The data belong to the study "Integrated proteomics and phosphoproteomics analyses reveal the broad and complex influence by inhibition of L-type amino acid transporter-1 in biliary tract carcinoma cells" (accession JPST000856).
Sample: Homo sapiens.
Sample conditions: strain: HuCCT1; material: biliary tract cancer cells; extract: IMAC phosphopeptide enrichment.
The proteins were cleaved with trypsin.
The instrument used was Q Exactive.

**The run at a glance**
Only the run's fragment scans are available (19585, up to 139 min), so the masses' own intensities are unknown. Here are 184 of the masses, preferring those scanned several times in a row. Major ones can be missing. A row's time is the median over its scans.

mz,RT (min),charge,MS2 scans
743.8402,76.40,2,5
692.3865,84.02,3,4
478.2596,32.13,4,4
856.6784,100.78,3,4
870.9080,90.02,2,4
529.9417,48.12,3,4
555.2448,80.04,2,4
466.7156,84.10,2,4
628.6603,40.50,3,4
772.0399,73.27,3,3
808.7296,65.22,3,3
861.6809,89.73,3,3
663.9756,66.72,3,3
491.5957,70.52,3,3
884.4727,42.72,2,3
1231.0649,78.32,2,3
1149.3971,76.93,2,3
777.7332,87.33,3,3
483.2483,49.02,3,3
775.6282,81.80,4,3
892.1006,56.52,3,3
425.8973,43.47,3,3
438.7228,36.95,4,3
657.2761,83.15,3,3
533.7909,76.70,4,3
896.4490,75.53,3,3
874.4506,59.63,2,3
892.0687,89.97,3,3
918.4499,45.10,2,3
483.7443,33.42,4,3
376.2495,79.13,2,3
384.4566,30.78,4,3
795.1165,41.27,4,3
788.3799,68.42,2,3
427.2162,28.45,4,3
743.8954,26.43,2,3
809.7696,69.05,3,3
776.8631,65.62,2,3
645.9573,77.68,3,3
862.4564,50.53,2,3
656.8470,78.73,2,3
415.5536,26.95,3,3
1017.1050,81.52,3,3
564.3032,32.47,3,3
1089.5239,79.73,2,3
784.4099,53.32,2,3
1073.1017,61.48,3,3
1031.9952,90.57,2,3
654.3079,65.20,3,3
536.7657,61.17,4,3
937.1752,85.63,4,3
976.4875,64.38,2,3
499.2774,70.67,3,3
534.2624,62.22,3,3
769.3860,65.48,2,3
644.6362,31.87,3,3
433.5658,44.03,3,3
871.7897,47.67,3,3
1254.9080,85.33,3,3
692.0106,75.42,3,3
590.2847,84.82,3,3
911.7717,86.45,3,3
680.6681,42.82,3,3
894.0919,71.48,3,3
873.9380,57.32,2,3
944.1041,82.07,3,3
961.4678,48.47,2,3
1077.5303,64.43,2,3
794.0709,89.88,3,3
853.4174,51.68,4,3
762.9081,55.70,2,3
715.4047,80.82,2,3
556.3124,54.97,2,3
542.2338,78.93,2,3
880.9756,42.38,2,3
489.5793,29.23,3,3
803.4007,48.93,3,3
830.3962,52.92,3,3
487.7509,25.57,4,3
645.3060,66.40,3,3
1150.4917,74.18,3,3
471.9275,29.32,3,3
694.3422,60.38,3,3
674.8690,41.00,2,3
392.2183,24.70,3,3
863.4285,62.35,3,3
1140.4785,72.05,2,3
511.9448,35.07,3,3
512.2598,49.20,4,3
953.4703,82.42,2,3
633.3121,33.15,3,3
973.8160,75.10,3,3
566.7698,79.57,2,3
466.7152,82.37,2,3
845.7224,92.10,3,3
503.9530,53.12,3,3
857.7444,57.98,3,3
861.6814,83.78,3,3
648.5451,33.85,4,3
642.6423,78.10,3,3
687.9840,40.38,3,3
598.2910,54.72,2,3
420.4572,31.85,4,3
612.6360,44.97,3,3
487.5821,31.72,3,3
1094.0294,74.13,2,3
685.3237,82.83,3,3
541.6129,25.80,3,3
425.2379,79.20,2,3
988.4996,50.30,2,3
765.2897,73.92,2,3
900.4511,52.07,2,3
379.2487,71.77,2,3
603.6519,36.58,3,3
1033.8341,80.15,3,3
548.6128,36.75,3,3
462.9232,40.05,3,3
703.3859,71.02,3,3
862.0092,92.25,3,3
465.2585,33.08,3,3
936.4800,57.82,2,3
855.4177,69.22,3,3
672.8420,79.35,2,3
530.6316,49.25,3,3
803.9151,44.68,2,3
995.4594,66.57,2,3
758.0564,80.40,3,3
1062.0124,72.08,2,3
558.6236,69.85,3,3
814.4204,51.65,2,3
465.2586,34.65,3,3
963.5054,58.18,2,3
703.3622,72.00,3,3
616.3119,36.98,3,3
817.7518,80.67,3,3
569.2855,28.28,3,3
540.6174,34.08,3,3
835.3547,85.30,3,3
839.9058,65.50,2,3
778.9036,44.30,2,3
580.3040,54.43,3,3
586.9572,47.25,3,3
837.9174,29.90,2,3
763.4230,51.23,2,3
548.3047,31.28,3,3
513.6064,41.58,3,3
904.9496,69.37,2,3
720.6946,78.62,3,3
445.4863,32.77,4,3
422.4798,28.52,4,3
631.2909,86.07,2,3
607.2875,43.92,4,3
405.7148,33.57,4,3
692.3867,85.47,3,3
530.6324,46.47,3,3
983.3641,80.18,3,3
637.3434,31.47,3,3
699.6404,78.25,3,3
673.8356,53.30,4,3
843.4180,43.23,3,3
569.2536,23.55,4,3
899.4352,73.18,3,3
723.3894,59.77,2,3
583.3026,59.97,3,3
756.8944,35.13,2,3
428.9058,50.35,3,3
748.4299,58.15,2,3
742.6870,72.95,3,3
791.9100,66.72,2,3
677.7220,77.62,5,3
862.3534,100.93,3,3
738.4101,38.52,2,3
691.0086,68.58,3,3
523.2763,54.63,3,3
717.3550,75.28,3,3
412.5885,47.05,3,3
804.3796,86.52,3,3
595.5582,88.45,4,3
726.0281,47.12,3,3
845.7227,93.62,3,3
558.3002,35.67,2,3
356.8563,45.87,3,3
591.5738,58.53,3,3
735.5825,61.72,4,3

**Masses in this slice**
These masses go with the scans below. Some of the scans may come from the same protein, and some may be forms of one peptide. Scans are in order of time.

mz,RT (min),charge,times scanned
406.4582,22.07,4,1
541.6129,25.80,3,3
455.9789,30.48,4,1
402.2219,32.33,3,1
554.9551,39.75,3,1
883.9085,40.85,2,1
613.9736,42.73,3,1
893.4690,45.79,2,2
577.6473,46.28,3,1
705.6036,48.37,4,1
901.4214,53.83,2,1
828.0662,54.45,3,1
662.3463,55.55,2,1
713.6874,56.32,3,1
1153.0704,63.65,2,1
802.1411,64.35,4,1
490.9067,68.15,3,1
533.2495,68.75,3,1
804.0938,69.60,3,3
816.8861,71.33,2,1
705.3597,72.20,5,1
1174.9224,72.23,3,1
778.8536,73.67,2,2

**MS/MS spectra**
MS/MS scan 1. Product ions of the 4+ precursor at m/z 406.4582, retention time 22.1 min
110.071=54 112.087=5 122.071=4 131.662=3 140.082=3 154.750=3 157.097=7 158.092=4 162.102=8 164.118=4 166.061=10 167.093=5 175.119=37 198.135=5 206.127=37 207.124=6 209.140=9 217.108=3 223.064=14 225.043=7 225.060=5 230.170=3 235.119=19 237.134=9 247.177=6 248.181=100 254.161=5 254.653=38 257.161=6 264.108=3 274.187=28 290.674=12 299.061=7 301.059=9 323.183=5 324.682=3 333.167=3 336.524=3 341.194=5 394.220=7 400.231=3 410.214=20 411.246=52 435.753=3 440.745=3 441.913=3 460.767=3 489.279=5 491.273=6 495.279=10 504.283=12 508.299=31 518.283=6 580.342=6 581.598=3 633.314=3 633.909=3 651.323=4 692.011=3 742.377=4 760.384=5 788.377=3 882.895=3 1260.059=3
Peak labels: 175.119 -> y1, 274.187 -> y2, 411.246 -> y3, 206.127 -> y3^2, 508.299 -> y4, 254.653 -> y4^2, 323.183 -> y5^2, 158.092 -> y1-17, 257.161 -> y2-17, 394.220 -> y3-17, 491.273 -> y4-17, 440.745 -> b7-98^2, 207.124 -> internal HP-28, 209.140 -> internal HV-28, 235.119 -> internal HP, 237.134 -> internal HV, 254.161 -> internal PR, 341.194 -> internal PRS, 110.071 -> imm H, 112.087 -> imm R-17, 230.170 -> tag ion
Top hit: (tmt)-S(ph)PRSPSGHPHVR
Certainty: tentative
Also possible: (tmt)-SPRS(ph)PSGHPHVR (speculative); (tmt)-SPRSPS(ph)GHPHVR (speculative)
Localization is not certain.
Source protein: Palladin (PALLD, Q8WX93)

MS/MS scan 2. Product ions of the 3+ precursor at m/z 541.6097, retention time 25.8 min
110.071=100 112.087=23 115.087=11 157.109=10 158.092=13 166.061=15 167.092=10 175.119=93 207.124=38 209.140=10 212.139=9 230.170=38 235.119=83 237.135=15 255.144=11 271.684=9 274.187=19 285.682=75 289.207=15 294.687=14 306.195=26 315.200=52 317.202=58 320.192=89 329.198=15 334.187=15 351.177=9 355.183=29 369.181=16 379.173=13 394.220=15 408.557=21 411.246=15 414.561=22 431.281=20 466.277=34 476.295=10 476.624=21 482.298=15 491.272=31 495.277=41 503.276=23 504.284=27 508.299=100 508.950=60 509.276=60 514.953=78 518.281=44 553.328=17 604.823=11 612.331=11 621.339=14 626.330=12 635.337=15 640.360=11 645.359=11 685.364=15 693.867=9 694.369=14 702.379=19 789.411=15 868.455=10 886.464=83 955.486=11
Peak labels: 175.119 -> y1, 274.187 -> y2, 411.246 -> y3, 508.299 -> y4, 645.359 -> y5, 702.379 -> y6, 789.411 -> y7, 886.464 -> y8, 317.202 -> b1, 285.682 -> b3^2, 369.181 -> b4^2, 157.109 -> y1-18, 158.092 -> y1-17, 394.220 -> y3-17, 491.272 -> y4-17, 868.455 -> y8-18, 955.486 -> y9-98, 604.823 -> y11-98^2, 553.328 -> b3-17, 320.192 -> b4-98^2, 509.276 -> b8-98^2, 626.330 -> b10-98^2, 289.207 -> a1, 508.950 -> precursor-98^3, 207.124 -> internal HP-28, 209.140 -> internal HV-28, 235.119 -> internal HP, 237.135 -> internal HV, 334.187 -> internal PHV, 379.173 -> internal PSGH, 110.071 -> imm H, 112.087 -> imm R-17, 230.170 -> tag ion
Top hit: (tmt)-SPRS(ph)PSGHPHVR
Certainty: firm
Source protein: Palladin (PALLD, Q8WX93)

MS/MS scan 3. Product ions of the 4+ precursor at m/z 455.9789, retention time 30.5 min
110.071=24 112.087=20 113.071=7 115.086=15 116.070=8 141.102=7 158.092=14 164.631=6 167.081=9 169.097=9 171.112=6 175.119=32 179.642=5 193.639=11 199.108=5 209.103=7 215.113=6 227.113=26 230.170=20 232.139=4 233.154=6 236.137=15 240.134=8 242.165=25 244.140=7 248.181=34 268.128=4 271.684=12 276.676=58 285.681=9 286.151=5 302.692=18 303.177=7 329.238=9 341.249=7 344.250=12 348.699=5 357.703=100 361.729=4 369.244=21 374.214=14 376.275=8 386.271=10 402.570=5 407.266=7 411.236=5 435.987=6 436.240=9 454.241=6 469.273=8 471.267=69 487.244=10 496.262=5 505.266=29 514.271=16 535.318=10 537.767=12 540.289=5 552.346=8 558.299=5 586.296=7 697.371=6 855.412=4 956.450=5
Peak labels: 175.119 -> y1, 232.139 -> y2, 303.177 -> y3, 374.214 -> y4, 471.267 -> y5, 236.137 -> y5^2, 357.703 -> y7^2, 487.244 -> y10^2, 537.767 -> y11^2, 586.296 -> y12^2, 386.271 -> b1, 193.639 -> b1^2, 242.165 -> b2^2, 158.092 -> y1-17, 215.113 -> y2-17, 286.151 -> y3-17, 454.241 -> y5-17, 697.371 -> y7-17, 348.699 -> y7-18^2, 956.450 -> y10-17, 552.346 -> b3-98, 276.676 -> b3-98^2, 505.266 -> b8-98^2, 141.102 -> internal PA-28, 169.097 -> internal PA, 171.112 -> internal PT-28, 199.108 -> internal PT, 240.134 -> internal PAA, 244.140 -> internal SR, 112.087 -> imm R-17, 230.170 -> tag ion
Top hit: (tmt)-RPS(ph)PTSGDSRPAAGR
Certainty: firm
Source protein: RNA exonuclease 1 homolog (REXO1, Q8N1G1)

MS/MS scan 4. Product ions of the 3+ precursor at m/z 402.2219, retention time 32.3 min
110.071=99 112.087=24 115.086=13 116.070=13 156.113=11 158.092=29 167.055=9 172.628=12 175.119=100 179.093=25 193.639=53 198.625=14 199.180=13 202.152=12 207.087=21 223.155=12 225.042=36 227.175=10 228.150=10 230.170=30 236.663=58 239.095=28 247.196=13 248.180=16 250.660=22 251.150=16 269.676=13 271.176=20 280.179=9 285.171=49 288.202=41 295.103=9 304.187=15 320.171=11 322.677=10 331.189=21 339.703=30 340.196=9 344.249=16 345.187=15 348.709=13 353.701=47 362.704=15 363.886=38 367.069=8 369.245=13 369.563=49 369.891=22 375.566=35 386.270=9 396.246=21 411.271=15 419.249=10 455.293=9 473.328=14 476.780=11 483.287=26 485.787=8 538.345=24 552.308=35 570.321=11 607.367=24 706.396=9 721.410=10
Peak labels: 175.119 -> y1, 288.202 -> y2, 538.345 -> y4, 269.676 -> y4^2, 386.270 -> b1, 193.639 -> b1^2, 250.660 -> b2^2, 158.092 -> y1-17, 271.176 -> y2-17, 607.367 -> y5-98, 304.187 -> y5-98^2, 721.410 -> y6-98, 483.287 -> b2-17, 285.171 -> b3-98^2, 706.396 -> b4-98, 353.701 -> b4-98^2, 369.563 -> precursor-98^3, 199.180 -> internal LL-28, 223.155 -> internal HL-28, 227.175 -> internal LL, 251.150 -> internal HL, 110.071 -> imm H, 112.087 -> imm R-17, 230.170 -> tag ion
Top hit: (tmt)-RNS(ph)HLLR
Certainty: firm
Source protein: Zinc finger and SCAN domain-containing protein 10 (ZSCAN10, Q96SZ4) (or a close relative)

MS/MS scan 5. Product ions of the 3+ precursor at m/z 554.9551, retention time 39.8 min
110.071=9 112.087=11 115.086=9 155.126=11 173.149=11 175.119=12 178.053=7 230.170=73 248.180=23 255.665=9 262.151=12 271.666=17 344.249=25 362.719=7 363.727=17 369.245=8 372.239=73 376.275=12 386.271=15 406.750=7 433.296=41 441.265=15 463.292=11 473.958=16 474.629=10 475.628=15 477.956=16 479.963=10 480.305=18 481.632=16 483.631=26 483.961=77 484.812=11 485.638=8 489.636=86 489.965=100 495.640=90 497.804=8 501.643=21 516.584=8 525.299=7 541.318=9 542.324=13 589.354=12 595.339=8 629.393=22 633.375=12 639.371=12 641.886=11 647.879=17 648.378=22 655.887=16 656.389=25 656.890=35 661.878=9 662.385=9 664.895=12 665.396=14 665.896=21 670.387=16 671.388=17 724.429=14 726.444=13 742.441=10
Peak labels: 376.275 -> y1, 433.296 -> y2, 372.239 -> y5^2, 386.271 -> b1, 629.393 -> y4-17, 726.444 -> y5-17, 363.727 -> y5-17^2, 406.750 -> y6-98^2, 463.292 -> y7-98^2, 542.324 -> b3-98, 271.666 -> b3-98^2, 112.087 -> imm R-17, 230.170 -> tag ion
Top hit: (tmt)-RSS(ph)LS(ph)PGRGK(tmt)
Certainty: fair
Also possible: (tmt)-RS(ph)SLS(ph)PGRGK(tmt) (speculative)
Localization is not certain.
Source protein: Probable ATP-dependent RNA helicase DDX23 (DDX23, Q9BUQ8)

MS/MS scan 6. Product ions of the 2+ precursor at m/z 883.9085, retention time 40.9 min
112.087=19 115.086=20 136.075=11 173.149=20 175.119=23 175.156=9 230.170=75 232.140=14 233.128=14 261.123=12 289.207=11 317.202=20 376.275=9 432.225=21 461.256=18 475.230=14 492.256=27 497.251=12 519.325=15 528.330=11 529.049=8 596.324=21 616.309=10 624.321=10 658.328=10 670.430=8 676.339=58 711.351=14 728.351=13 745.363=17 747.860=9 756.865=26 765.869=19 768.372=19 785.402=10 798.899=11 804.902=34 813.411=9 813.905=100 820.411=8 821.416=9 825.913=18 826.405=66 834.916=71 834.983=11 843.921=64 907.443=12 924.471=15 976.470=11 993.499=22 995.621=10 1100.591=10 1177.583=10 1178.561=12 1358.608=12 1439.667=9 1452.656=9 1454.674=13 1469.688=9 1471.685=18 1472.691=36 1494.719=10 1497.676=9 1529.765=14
Peak labels: 175.119 -> y1, 232.140 -> y2, 492.256 -> y4, 676.339 -> y6, 317.202 -> b1, 461.256 -> b3, 624.321 -> b4, 711.351 -> b5, 768.372 -> b6, 924.471 -> b7, 475.230 -> y4-17, 658.328 -> y6-18, 745.363 -> y7-98, 907.443 -> b7-17, 993.499 -> b8-98, 497.251 -> b8-98^2, 1177.583 -> b10-98, 1494.719 -> b13-98, 747.860 -> b13-98^2, 289.207 -> a1, 596.324 -> a4, 834.916 -> precursor-98^2, 112.087 -> imm R-17, 136.075 -> imm Y, 230.170 -> tag ion
Top hit: (tmt)-SGSYSGRS(ph)PSPYGR
Certainty: firm
Source protein: Cyclin-dependent kinase 12 (CDK12, Q9NYV4)

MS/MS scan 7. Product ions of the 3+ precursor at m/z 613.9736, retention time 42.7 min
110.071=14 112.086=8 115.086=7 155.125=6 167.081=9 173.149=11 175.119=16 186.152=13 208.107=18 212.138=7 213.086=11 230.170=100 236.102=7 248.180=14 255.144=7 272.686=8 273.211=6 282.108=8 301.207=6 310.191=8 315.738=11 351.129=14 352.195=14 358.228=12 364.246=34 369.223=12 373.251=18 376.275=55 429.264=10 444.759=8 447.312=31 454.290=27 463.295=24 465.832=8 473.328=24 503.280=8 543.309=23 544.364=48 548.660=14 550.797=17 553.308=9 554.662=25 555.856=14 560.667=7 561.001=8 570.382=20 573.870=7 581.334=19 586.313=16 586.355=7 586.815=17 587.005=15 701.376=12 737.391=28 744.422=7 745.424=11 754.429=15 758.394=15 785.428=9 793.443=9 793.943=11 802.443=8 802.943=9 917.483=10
Peak labels: 376.275 -> y1, 447.312 -> y2, 544.364 -> y3, 272.686 -> y3^2, 358.228 -> b2, 429.264 -> b3, 543.309 -> b4, 701.376 -> b6, 758.394 -> b7, 230.170 -> tag ion
Top hit: (tmt)-GAANASGSS(ph)PDAPAK(tmt) via the M+1 peak
Certainty: fair
Also possible: (tmt)-GAANASGS(ph)SPDAPAK(tmt) via the M+1 peak (speculative)
Localization is not certain.
Source protein: Triple functional domain protein (TRIO, O75962)

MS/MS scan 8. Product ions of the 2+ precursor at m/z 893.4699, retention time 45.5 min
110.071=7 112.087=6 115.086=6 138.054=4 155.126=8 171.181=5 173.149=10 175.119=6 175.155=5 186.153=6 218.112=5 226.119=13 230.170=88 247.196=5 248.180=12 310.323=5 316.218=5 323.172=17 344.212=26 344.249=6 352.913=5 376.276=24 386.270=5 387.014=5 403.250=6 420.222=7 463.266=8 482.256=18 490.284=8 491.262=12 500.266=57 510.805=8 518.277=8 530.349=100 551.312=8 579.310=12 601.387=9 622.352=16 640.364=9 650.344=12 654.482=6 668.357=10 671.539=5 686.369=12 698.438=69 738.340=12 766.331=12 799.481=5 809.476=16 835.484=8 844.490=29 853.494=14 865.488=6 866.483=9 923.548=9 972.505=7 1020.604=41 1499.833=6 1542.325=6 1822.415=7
Peak labels: 376.276 -> y1, 530.349 -> y3, 601.387 -> y4, 698.438 -> y5, 923.548 -> y7, 1020.604 -> y8, 510.805 -> y8^2, 344.212 -> b1, 766.331 -> b5, 809.476 -> y6-17, 500.266 -> b3-98, 668.357 -> b5-98, 316.218 -> a1, 403.250 -> a2, 738.340 -> a5, 226.119 -> internal PQ, 323.172 -> internal PPQ, 420.222 -> internal PPQP, 491.262 -> internal PAPPQ, 230.170 -> tag ion
Top hit: (tmt)-NSS(ph)PAPPQPAPGK(tmt)
Certainty: good
Also possible: (tmt)-NS(ph)SPAPPQPAPGK(tmt) (speculative)
Localization is not certain.
Source protein: Cyclin-dependent kinase 12 (CDK12, Q9NYV4)

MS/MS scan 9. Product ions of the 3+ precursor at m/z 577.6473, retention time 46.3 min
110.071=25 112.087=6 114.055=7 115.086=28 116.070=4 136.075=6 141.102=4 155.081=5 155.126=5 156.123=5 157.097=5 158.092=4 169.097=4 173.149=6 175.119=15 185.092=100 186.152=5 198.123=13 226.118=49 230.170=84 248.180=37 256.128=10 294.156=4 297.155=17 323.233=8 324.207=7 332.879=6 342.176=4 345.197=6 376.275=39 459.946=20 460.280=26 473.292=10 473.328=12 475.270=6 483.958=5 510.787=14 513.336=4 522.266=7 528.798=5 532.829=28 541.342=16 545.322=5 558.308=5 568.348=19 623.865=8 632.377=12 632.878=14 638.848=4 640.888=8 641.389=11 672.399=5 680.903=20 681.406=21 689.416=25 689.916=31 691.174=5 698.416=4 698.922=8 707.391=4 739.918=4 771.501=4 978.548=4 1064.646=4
Peak labels: 376.275 -> y1, 323.233 -> y3^2, 114.055 -> b1, 185.092 -> b2, 256.128 -> b3, 771.501 -> y5-98, 541.342 -> y8-98^2, 640.888 -> y10-98^2, 689.416 -> y11-98^2, 157.097 -> a2, 226.118 -> internal APG, 297.155 -> internal APQ, 112.087 -> imm R-17, 230.170 -> tag ion, 641.389 -> y10-98^2 13C, 689.916 -> y11-98^2 13C
Top hit: (ac)-AAAPQAPGRGS(ph)LRK(tmt)
Certainty: firm
Source protein: Ribonuclease P protein subunit p38 (RPP38, P78345)

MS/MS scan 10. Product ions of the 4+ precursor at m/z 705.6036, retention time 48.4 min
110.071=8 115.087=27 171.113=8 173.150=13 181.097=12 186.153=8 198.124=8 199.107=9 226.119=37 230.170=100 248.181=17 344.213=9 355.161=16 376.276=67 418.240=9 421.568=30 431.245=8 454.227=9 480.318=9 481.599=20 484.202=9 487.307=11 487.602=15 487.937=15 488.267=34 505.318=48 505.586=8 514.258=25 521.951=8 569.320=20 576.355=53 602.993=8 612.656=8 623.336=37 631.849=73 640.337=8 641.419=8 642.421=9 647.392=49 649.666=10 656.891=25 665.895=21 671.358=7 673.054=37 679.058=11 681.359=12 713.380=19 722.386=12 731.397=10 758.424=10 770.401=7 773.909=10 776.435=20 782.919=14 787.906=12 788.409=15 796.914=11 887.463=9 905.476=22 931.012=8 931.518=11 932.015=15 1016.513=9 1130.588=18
Peak labels: 376.276 -> y1, 505.318 -> y2, 576.355 -> y3, 647.392 -> y4, 776.435 -> y5, 905.476 -> y6, 1130.588 -> y8, 344.213 -> b1, 431.245 -> b2, 488.267 -> b3, 713.380 -> b5, 770.401 -> b6, 454.227 -> b10^3, 487.307 -> y2-18, 758.424 -> y5-18, 887.463 -> y6-18, 1016.513 -> y7-17, 631.849 -> b10-98^2, 355.161 -> internal PQE, 484.202 -> internal PQEE, 230.170 -> tag ion
Top hit: (tmt)-NSGPQGPRRT(ph)PTMPQEEAAEK(tmt)
Certainty: good
Source protein: a variant or close relative of Cyclin-dependent kinase 12 (CDK12, Q9NYV4)

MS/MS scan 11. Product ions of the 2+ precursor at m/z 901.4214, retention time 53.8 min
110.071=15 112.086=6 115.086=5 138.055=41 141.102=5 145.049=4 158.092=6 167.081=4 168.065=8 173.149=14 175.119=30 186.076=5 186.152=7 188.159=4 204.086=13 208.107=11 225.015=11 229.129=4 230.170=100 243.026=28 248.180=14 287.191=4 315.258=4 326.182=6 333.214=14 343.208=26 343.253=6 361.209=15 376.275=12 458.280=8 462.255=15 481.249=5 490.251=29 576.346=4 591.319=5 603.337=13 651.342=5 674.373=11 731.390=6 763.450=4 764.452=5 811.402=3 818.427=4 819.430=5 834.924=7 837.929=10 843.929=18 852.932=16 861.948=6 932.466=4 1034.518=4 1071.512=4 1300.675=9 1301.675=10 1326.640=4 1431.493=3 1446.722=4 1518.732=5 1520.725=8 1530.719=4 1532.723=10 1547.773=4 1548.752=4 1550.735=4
Peak labels: 175.119 -> y1, 343.208 -> y3, 361.209 -> b1, 490.251 -> b2, 603.337 -> b3, 674.373 -> b4, 731.390 -> b5, 818.427 -> b6, 932.466 -> b7, 158.092 -> y1-17, 229.129 -> y2-17, 326.182 -> y3-17, 333.214 -> a1, 462.255 -> a2, 112.086 -> imm R-17, 230.170 -> tag ion
Top hit: (tmt)-MELAGSNTTASS(ph)PAR
Certainty: tentative
Also possible: (tmt)-MELAGSNTT(ph)ASSPAR (speculative); (tmt)-MELAGSNT(ph)TASSPAR (speculative); (tmt)-MELAGSNTTAS(ph)SPAR (speculative)
Localization is not certain.
Source protein: Bromodomain adjacent to zinc finger domain protein 2A (BAZ2A, Q9UIF9)

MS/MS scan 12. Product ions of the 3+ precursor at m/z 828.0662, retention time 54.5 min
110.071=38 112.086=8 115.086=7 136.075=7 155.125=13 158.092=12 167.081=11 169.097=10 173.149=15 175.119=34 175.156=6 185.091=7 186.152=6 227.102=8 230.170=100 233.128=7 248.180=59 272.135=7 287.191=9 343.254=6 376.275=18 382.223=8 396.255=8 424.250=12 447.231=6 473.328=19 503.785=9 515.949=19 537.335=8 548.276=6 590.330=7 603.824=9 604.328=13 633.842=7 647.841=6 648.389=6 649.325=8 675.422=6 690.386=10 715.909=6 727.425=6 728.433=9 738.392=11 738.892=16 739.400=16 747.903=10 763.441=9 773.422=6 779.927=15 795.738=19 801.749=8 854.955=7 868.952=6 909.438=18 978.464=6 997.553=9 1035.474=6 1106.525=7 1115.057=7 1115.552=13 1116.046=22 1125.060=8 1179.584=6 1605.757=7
Peak labels: 175.119 -> y1, 447.231 -> y4, 548.276 -> y5, 649.325 -> y6, 909.438 -> y8, 287.191 -> b1, 424.250 -> b2, 537.335 -> b3, 503.785 -> b7^2, 603.824 -> b9^2, 158.092 -> y1-17, 272.135 -> y2-17, 978.464 -> y9-18, 763.441 -> b5-17, 382.223 -> b5-17^2, 738.392 -> b12-98^2, 396.255 -> a2, 110.071 -> imm H, 112.086 -> imm R-17, 136.075 -> imm Y, 230.170 -> tag ion, 604.328 -> b9^2 13C, 738.892 -> b12-98^2 13C, 739.400 -> b12-98^2 13C2
Top hit: (tmt)-GHLSRPEAQ(deam)S(ph)LSPYTTSANR
Certainty: fair
Also possible: (tmt)-GHLSRPEAQSLS(ph)PYTTSANR via the M+1 peak (speculative)
Source protein: Metastasis-associated protein MTA2 (MTA2, O94776)

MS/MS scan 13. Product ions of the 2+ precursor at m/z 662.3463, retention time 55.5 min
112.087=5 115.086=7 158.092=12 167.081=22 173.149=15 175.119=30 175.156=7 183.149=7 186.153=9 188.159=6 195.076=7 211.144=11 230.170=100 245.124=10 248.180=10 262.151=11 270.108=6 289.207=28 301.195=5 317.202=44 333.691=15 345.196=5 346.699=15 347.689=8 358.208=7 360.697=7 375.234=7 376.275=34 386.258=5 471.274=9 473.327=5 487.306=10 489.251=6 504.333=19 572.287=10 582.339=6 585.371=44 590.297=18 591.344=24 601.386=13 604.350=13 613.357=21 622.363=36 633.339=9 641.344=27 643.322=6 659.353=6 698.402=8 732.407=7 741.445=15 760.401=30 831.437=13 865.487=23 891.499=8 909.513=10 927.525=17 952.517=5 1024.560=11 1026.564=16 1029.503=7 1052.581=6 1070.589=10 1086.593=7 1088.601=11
Peak labels: 175.119 -> y1, 262.151 -> y2, 375.234 -> y3, 585.371 -> y5, 317.202 -> b1, 471.274 -> b3, 158.092 -> y1-17, 245.124 -> y2-17, 358.208 -> y3-17, 909.513 -> y9-98, 641.344 -> b5-98, 289.207 -> a1, 386.258 -> a2, 613.357 -> precursor-98^2, 112.087 -> imm R-17, 230.170 -> tag ion
Top hit: (tmt)-SPGTS(ph)PLLSR
Certainty: good
Also possible: (tmt)-SPGT(ph)SPLLSR (speculative)
Localization is not certain.
Source protein: La-related protein 6 (LARP6, Q9BRS8)

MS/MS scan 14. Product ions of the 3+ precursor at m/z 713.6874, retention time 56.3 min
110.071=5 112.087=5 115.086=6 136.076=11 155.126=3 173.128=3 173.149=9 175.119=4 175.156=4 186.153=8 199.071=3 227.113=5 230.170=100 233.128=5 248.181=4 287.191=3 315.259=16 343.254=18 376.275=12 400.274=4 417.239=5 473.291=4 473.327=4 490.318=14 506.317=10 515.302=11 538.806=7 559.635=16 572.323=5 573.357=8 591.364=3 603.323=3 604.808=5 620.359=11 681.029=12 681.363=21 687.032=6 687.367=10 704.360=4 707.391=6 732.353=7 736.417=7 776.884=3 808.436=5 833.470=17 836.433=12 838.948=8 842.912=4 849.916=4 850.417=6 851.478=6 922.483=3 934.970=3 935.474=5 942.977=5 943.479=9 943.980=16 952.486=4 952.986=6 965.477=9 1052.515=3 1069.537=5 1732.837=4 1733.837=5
Peak labels: 376.275 -> y1, 490.318 -> y2, 343.254 -> b1, 506.317 -> b2, 620.359 -> b3, 707.391 -> b4, 836.433 -> b5, 965.477 -> b6, 1052.515 -> b7, 604.808 -> b8^2, 473.291 -> y2-17, 573.357 -> y3-98, 736.417 -> y4-98, 833.470 -> y5-98, 417.239 -> y5-98^2, 1069.537 -> y6-18, 538.806 -> y7-98^2, 849.916 -> y12-98^2, 315.259 -> a1, 808.436 -> a5, 681.029 -> precursor-98^3, 112.087 -> imm R-17, 136.076 -> imm Y, 230.170 -> tag ion, 681.363 -> precursor-98^3 13C, 850.417 -> y12-98^2 13C
Top hit: (tmt)-LYNSEESRPYT(ph)NK(tmt)
Certainty: good
Source protein: Cyclin-dependent kinase 12 (CDK12, Q9NYV4)

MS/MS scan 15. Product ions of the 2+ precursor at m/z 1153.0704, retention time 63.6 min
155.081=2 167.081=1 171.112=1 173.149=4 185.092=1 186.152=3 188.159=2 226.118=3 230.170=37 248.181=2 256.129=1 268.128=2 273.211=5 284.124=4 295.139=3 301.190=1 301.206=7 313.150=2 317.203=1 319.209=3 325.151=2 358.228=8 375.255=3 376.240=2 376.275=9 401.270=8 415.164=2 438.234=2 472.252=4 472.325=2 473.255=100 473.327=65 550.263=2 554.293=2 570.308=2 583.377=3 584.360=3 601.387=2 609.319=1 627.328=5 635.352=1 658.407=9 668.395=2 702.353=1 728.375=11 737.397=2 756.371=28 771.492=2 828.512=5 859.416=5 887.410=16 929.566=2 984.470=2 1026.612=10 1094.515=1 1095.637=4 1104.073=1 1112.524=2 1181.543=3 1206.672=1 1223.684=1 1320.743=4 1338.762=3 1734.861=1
Peak labels: 376.275 -> y1, 473.327 -> y2, 601.387 -> y3, 658.407 -> y4, 771.492 -> y5, 828.512 -> y6, 929.566 -> y7, 1026.612 -> y8, 301.206 -> b1, 358.228 -> b2, 473.255 -> b3, 570.308 -> b4, 627.328 -> b5, 756.371 -> b6, 887.410 -> b7, 984.470 -> b8, 1112.524 -> b9, 583.377 -> y3-18, 584.360 -> y3-17, 1095.637 -> y9-98, 1223.684 -> y10-98, 1320.743 -> y11-98, 859.416 -> y14-18^2, 609.319 -> b5-18, 1094.515 -> b9-18, 1181.543 -> b10-98, 273.211 -> a1, 728.375 -> a6, 1104.073 -> precursor-98^2, 155.081 -> internal PG, 171.112 -> internal GL, 226.118 -> internal PQ, 256.129 -> internal PTG, 284.124 -> internal PGE, 415.164 -> internal PGEM, 554.293 -> internal PTGLGQ, 230.170 -> tag ion
Top hit: (tmt)-AGDPGEMPQS(ph)PTGLGQPK(tmt)
Certainty: firm
Source protein: Bromodomain adjacent to zinc finger domain protein 2A (BAZ2A, Q9UIF9)

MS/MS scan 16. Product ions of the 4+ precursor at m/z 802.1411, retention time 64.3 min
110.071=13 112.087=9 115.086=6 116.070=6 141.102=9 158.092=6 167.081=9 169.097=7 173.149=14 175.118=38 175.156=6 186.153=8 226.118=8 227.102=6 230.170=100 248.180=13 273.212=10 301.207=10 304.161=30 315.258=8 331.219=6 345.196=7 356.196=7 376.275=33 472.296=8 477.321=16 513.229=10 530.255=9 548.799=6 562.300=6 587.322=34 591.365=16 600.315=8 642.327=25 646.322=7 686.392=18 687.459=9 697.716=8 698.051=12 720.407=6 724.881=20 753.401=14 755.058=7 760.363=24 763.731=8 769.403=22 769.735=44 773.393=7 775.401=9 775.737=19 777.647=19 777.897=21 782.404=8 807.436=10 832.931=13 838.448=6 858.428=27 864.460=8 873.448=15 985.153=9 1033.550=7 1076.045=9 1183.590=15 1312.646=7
Peak labels: nothing assigned
Top hit: no confident match

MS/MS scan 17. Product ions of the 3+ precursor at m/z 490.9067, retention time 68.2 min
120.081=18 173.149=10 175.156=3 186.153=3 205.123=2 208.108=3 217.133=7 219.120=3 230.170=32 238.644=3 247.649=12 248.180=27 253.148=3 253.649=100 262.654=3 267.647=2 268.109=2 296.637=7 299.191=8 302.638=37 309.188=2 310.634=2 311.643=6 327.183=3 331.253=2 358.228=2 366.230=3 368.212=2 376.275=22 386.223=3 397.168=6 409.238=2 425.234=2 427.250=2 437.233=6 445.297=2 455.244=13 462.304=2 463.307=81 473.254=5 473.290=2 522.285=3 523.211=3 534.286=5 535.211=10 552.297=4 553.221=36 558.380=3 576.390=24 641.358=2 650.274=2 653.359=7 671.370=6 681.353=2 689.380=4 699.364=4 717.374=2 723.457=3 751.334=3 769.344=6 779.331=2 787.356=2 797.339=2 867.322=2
Peak labels: 376.275 -> y1, 463.307 -> y2, 576.390 -> y3, 723.457 -> y4, 397.168 -> b1, 445.297 -> y2-18, 558.380 -> y3-18, 386.223 -> b2-98, 553.221 -> b3-98, 650.274 -> b4-98, 797.339 -> b5-98, 120.081 -> imm F, 230.170 -> tag ion
Top hit: (tmt)-S(ph)SS(ph)PFLSK(tmt)
Certainty: good
Source protein: Cyclin-dependent kinase 12 (CDK12, Q9NYV4)

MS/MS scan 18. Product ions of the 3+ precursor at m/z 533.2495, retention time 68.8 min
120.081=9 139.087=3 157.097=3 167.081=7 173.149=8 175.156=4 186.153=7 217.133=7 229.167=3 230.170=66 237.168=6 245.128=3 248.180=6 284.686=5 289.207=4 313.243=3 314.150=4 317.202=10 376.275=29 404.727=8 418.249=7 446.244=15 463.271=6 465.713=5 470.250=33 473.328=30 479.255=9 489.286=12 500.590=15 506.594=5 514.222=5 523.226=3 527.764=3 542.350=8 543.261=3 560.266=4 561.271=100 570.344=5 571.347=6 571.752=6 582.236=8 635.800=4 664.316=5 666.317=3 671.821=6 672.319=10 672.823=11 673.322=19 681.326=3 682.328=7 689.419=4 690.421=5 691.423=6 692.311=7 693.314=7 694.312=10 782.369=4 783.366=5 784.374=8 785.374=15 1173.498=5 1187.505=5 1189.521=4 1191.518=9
Peak labels: nothing assigned
Top hit: no peptide assigned

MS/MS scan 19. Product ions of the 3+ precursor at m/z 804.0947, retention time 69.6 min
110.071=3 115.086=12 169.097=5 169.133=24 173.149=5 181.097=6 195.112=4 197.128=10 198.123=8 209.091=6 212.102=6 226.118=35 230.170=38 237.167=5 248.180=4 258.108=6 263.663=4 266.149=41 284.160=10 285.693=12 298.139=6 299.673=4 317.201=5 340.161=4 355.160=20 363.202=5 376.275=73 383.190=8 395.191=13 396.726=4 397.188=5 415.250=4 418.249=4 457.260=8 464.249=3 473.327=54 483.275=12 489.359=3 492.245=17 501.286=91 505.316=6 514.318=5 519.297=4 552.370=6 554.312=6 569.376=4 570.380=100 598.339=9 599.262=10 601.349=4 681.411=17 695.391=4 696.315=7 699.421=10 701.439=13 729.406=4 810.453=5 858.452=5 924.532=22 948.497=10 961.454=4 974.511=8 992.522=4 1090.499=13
Peak labels: 376.275 -> y1, 473.327 -> y2, 237.167 -> y2^2, 570.380 -> y3, 285.693 -> y3^2, 699.421 -> y4, 924.532 -> y6, 317.201 -> b1, 418.249 -> b2, 599.262 -> b3, 696.315 -> b4, 961.454 -> b7, 1090.499 -> b8, 552.370 -> y3-18, 681.411 -> y4-18, 810.453 -> y5-17, 554.312 -> y8-17^2, 501.286 -> b3-98, 598.339 -> b4-98, 695.391 -> b5-98, 992.522 -> b8-98, 169.097 -> internal PA, 169.133 -> internal PV-28, 195.112 -> internal PP, 197.128 -> internal PV, 198.123 -> internal PQ-28, 226.118 -> internal PQ, 258.108 -> internal QE, 266.149 -> internal PPA, 284.160 -> internal PVS, 298.139 -> internal PAE, 355.160 -> internal PQE, 363.202 -> internal PPPA, 395.191 -> internal PPAE, 492.245 -> internal PPPAE, 230.170 -> tag ion
Top hit: (tmt)-STT(ph)PPPAEPVSLPQEPPK(tmt)
Certainty: good
Source protein: Ras GTPase-activating protein-binding protein 2 (G3BP2, Q9UN86)

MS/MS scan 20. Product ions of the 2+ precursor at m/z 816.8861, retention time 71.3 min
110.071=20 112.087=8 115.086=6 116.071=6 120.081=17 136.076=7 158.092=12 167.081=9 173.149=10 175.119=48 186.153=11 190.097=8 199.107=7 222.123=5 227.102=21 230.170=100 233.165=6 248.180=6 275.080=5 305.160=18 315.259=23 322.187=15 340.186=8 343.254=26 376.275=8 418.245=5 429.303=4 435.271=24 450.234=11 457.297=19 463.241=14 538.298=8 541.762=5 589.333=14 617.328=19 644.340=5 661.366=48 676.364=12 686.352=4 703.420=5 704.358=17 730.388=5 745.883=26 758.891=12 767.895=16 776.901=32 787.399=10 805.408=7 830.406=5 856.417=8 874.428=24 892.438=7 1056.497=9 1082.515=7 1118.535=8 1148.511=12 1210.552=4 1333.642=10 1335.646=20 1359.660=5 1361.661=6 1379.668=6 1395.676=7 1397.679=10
Peak labels: 175.119 -> y1, 322.187 -> y2, 435.271 -> y3, 661.366 -> y5, 343.254 -> b1, 457.297 -> b2, 617.328 -> b3, 704.358 -> b4, 805.408 -> b5, 158.092 -> y1-17, 305.160 -> y2-17, 418.245 -> y3-17, 644.340 -> y5-17, 730.388 -> y6-98, 686.352 -> b4-18, 787.399 -> b5-18, 874.428 -> b6-98, 315.259 -> a1, 429.303 -> a2, 589.333 -> a3, 676.364 -> a4, 767.895 -> precursor-98^2, 199.107 -> internal PE-28, 227.102 -> internal PE, 275.080 -> internal NC(cam), 340.186 -> internal PEI, 112.087 -> imm R-17, 120.081 -> imm F, 230.170 -> tag ion
Top hit: (tmt)-LNC(cam)STS(ph)PEIFR
Certainty: firm
Source protein: La-related protein 6 (LARP6, Q9BRS8)

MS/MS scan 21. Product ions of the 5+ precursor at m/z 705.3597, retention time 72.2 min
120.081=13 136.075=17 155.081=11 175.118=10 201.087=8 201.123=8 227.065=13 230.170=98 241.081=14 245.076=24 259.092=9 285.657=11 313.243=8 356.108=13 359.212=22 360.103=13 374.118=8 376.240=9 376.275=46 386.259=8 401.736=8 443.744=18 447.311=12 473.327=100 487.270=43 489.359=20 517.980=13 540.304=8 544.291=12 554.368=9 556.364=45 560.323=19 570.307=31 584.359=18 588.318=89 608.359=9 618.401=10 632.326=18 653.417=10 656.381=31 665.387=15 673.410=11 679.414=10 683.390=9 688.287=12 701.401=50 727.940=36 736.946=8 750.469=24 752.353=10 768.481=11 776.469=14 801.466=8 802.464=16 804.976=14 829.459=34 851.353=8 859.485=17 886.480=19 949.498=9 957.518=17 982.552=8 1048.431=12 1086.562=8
Peak labels: 376.275 -> y1, 473.327 -> y2, 359.212 -> b1, 487.270 -> b2, 588.318 -> b3, 701.401 -> b4, 829.459 -> b5, 886.480 -> b6, 957.518 -> b7, 1086.562 -> b8, 556.364 -> y3-98, 653.417 -> y4-98, 750.469 -> y5-98, 554.368 -> y6-98^2, 679.414 -> y8-98^2, 727.940 -> y9-98^2, 776.469 -> y10-98^2, 804.976 -> y11-98^2, 570.307 -> b3-18, 683.390 -> b4-18, 560.323 -> a3, 673.410 -> a4, 801.466 -> a5, 155.081 -> internal GP, 201.087 -> internal AE, 227.065 -> internal ED-18, 241.081 -> internal EE-18, 245.076 -> internal ED, 259.092 -> internal EE, 356.108 -> internal EED-18, 360.103 -> internal DED, 374.118 -> internal EED, 608.359 -> internal SYK(tmt), 802.464 -> internal PPSYK(tmt), 136.075 -> imm Y, 230.170 -> tag ion
Top hit: (tmt)-EQTLQGAEEDEDLEGPPSYK(tmt)PPT(ph)PK(tmt)
Certainty: good
Source protein: Nectin-2 (NECTIN2, Q92692)

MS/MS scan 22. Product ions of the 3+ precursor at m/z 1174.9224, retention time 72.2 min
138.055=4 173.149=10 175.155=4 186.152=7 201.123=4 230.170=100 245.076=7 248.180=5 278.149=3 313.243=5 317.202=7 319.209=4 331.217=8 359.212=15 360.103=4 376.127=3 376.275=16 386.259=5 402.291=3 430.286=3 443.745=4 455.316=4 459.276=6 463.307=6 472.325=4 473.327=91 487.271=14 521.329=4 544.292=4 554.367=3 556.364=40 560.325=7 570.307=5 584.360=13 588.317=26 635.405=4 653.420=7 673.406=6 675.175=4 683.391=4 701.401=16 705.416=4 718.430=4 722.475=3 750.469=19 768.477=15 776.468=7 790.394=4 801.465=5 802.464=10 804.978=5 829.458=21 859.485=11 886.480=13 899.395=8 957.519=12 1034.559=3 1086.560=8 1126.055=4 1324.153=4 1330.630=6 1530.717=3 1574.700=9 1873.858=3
The same neutral mass as scan 21, in a different charge state and at about the same time. Shared peaks include scan 21's b3, b4, b5, b6, b7, b8, y1 and y2.
Peak labels: 376.275 -> y1, 473.327 -> y2, 359.212 -> b1, 487.271 -> b2, 588.317 -> b3, 701.401 -> b4, 829.458 -> b5, 886.480 -> b6, 957.519 -> b7, 1086.560 -> b8, 1330.630 -> b10, 1574.700 -> b12, 1873.858 -> b15, 455.316 -> y2-18, 556.364 -> y3-98, 653.420 -> y4-98, 750.469 -> y5-98, 554.367 -> y6-98^2, 776.468 -> y10-98^2, 804.978 -> y11-98^2, 570.307 -> b3-18, 683.391 -> b4-18, 331.217 -> a1, 459.276 -> a2, 560.325 -> a3, 673.406 -> a4, 801.465 -> a5, 245.076 -> internal ED, 360.103 -> internal DED, 376.127 -> internal PPT(ph), 521.329 -> internal YK(tmt), 705.416 -> internal PSYK(tmt), 802.464 -> internal PPSYK(tmt), 230.170 -> tag ion
Top hit: (tmt)-EQTLQGAEEDEDLEGPPSYK(tmt)PPT(ph)PK(tmt)
Certainty: firm
Source protein: Nectin-2 (NECTIN2, Q92692)

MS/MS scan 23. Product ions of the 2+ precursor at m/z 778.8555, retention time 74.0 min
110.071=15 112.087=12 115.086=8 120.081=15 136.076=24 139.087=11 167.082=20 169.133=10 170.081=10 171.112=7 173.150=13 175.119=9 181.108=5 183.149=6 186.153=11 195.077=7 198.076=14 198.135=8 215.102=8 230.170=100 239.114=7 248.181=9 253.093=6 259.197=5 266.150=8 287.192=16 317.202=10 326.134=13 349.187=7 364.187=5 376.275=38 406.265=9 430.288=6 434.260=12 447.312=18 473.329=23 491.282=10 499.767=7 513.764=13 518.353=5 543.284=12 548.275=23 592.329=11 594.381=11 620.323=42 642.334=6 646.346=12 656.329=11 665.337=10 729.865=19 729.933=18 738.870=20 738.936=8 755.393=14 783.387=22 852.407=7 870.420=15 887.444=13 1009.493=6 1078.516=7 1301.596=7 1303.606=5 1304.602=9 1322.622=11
Peak labels: 364.187 -> y3, 287.192 -> b1, 434.260 -> b2, 491.282 -> b3, 620.323 -> b4, 783.387 -> b5, 870.420 -> b6, 513.764 -> b7^2, 852.407 -> b6-18, 1009.493 -> b7-17, 548.275 -> b8-98^2, 259.197 -> a1, 406.265 -> a2, 592.329 -> a4, 755.393 -> a5, 729.865 -> precursor-98^2, 112.087 -> imm R-17, 120.081 -> imm F, 136.076 -> imm Y, 230.170 -> tag ion
Top hit: (tmt)-GFGEYSRS(ph)PTF
Certainty: firm
Source protein: BRCA1-A complex subunit Abraxas 1 (ABRAXAS1, Q6UWZ7)

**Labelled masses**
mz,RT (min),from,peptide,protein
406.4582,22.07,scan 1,(tmt)-S(ph)PRSPSGHPHVR (site uncertain),PALLD
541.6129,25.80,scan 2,(tmt)-SPRS(ph)PSGHPHVR,PALLD
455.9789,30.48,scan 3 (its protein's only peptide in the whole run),(tmt)-RPS(ph)PTSGDSRPAAGR,REXO1 (rests on one peptide)
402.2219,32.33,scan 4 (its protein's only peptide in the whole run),(tmt)-RNS(ph)HLLR,ZSCAN10 (or a close relative) (rests on one peptide)
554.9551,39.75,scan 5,(tmt)-RSS(ph)LS(ph)PGRGK(tmt) (site uncertain),DDX23
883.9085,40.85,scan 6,(tmt)-SGSYSGRS(ph)PSPYGR,CDK12
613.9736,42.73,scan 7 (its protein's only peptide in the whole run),(tmt)-GAANASGSS(ph)PDAPAK(tmt) via the M+1 peak (site uncertain),TRIO (rests on one peptide)
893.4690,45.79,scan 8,(tmt)-NSS(ph)PAPPQPAPGK(tmt) (site uncertain),CDK12
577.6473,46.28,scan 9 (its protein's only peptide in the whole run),(ac)-AAAPQAPGRGS(ph)LRK(tmt),RPP38 (rests on one peptide)
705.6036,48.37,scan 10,(tmt)-NSGPQGPRRT(ph)PTMPQEEAAEK(tmt),a variant or close relative of CDK12
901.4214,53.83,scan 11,(tmt)-MELAGSNTTASS(ph)PAR (site uncertain),BAZ2A
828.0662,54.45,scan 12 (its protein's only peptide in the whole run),(tmt)-GHLSRPEAQ(deam)S(ph)LSPYTTSANR (modification uncertain),MTA2 (rests on one peptide)
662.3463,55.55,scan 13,(tmt)-SPGTS(ph)PLLSR (site uncertain),LARP6
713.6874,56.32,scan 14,(tmt)-LYNSEESRPYT(ph)NK(tmt),CDK12
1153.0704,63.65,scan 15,(tmt)-AGDPGEMPQS(ph)PTGLGQPK(tmt),BAZ2A
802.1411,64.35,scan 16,no label,-
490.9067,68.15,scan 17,(tmt)-S(ph)SS(ph)PFLSK(tmt),CDK12
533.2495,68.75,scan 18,no label,-
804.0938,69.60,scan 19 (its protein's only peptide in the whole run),(tmt)-STT(ph)PPPAEPVSLPQEPPK(tmt),G3BP2 (rests on one peptide)
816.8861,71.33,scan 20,(tmt)-LNC(cam)STS(ph)PEIFR,LARP6
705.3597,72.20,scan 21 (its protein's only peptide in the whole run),(tmt)-EQTLQGAEEDEDLEGPPSYK(tmt)PPT(ph)PK(tmt),NECTIN2 (rests on one peptide)
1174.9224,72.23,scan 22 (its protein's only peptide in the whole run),(tmt)-EQTLQGAEEDEDLEGPPSYK(tmt)PPT(ph)PK(tmt),NECTIN2 (rests on one peptide)
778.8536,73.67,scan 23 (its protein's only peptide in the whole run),(tmt)-GFGEYSRS(ph)PTF,ABRAXAS1 (rests on one peptide)

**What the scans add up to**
- Scans 6, 8, 10, 14 and 17: 5 peptides of Cyclin-dependent kinase 12 (CDK12, Q9NYV4) or of its close relatives.
- Scans 11 and 15: 2 peptides of Bromodomain adjacent to zinc finger domain protein 2A (BAZ2A, Q9UIF9). These scans cover residues 1173-1187 and 1388-1405 of its 1905 residues.
- Scans 13 and 20: 2 peptides of La-related protein 6 (LARP6, Q9BRS8). These scans cover residues 404-414 and 447-456 of its 491 residues.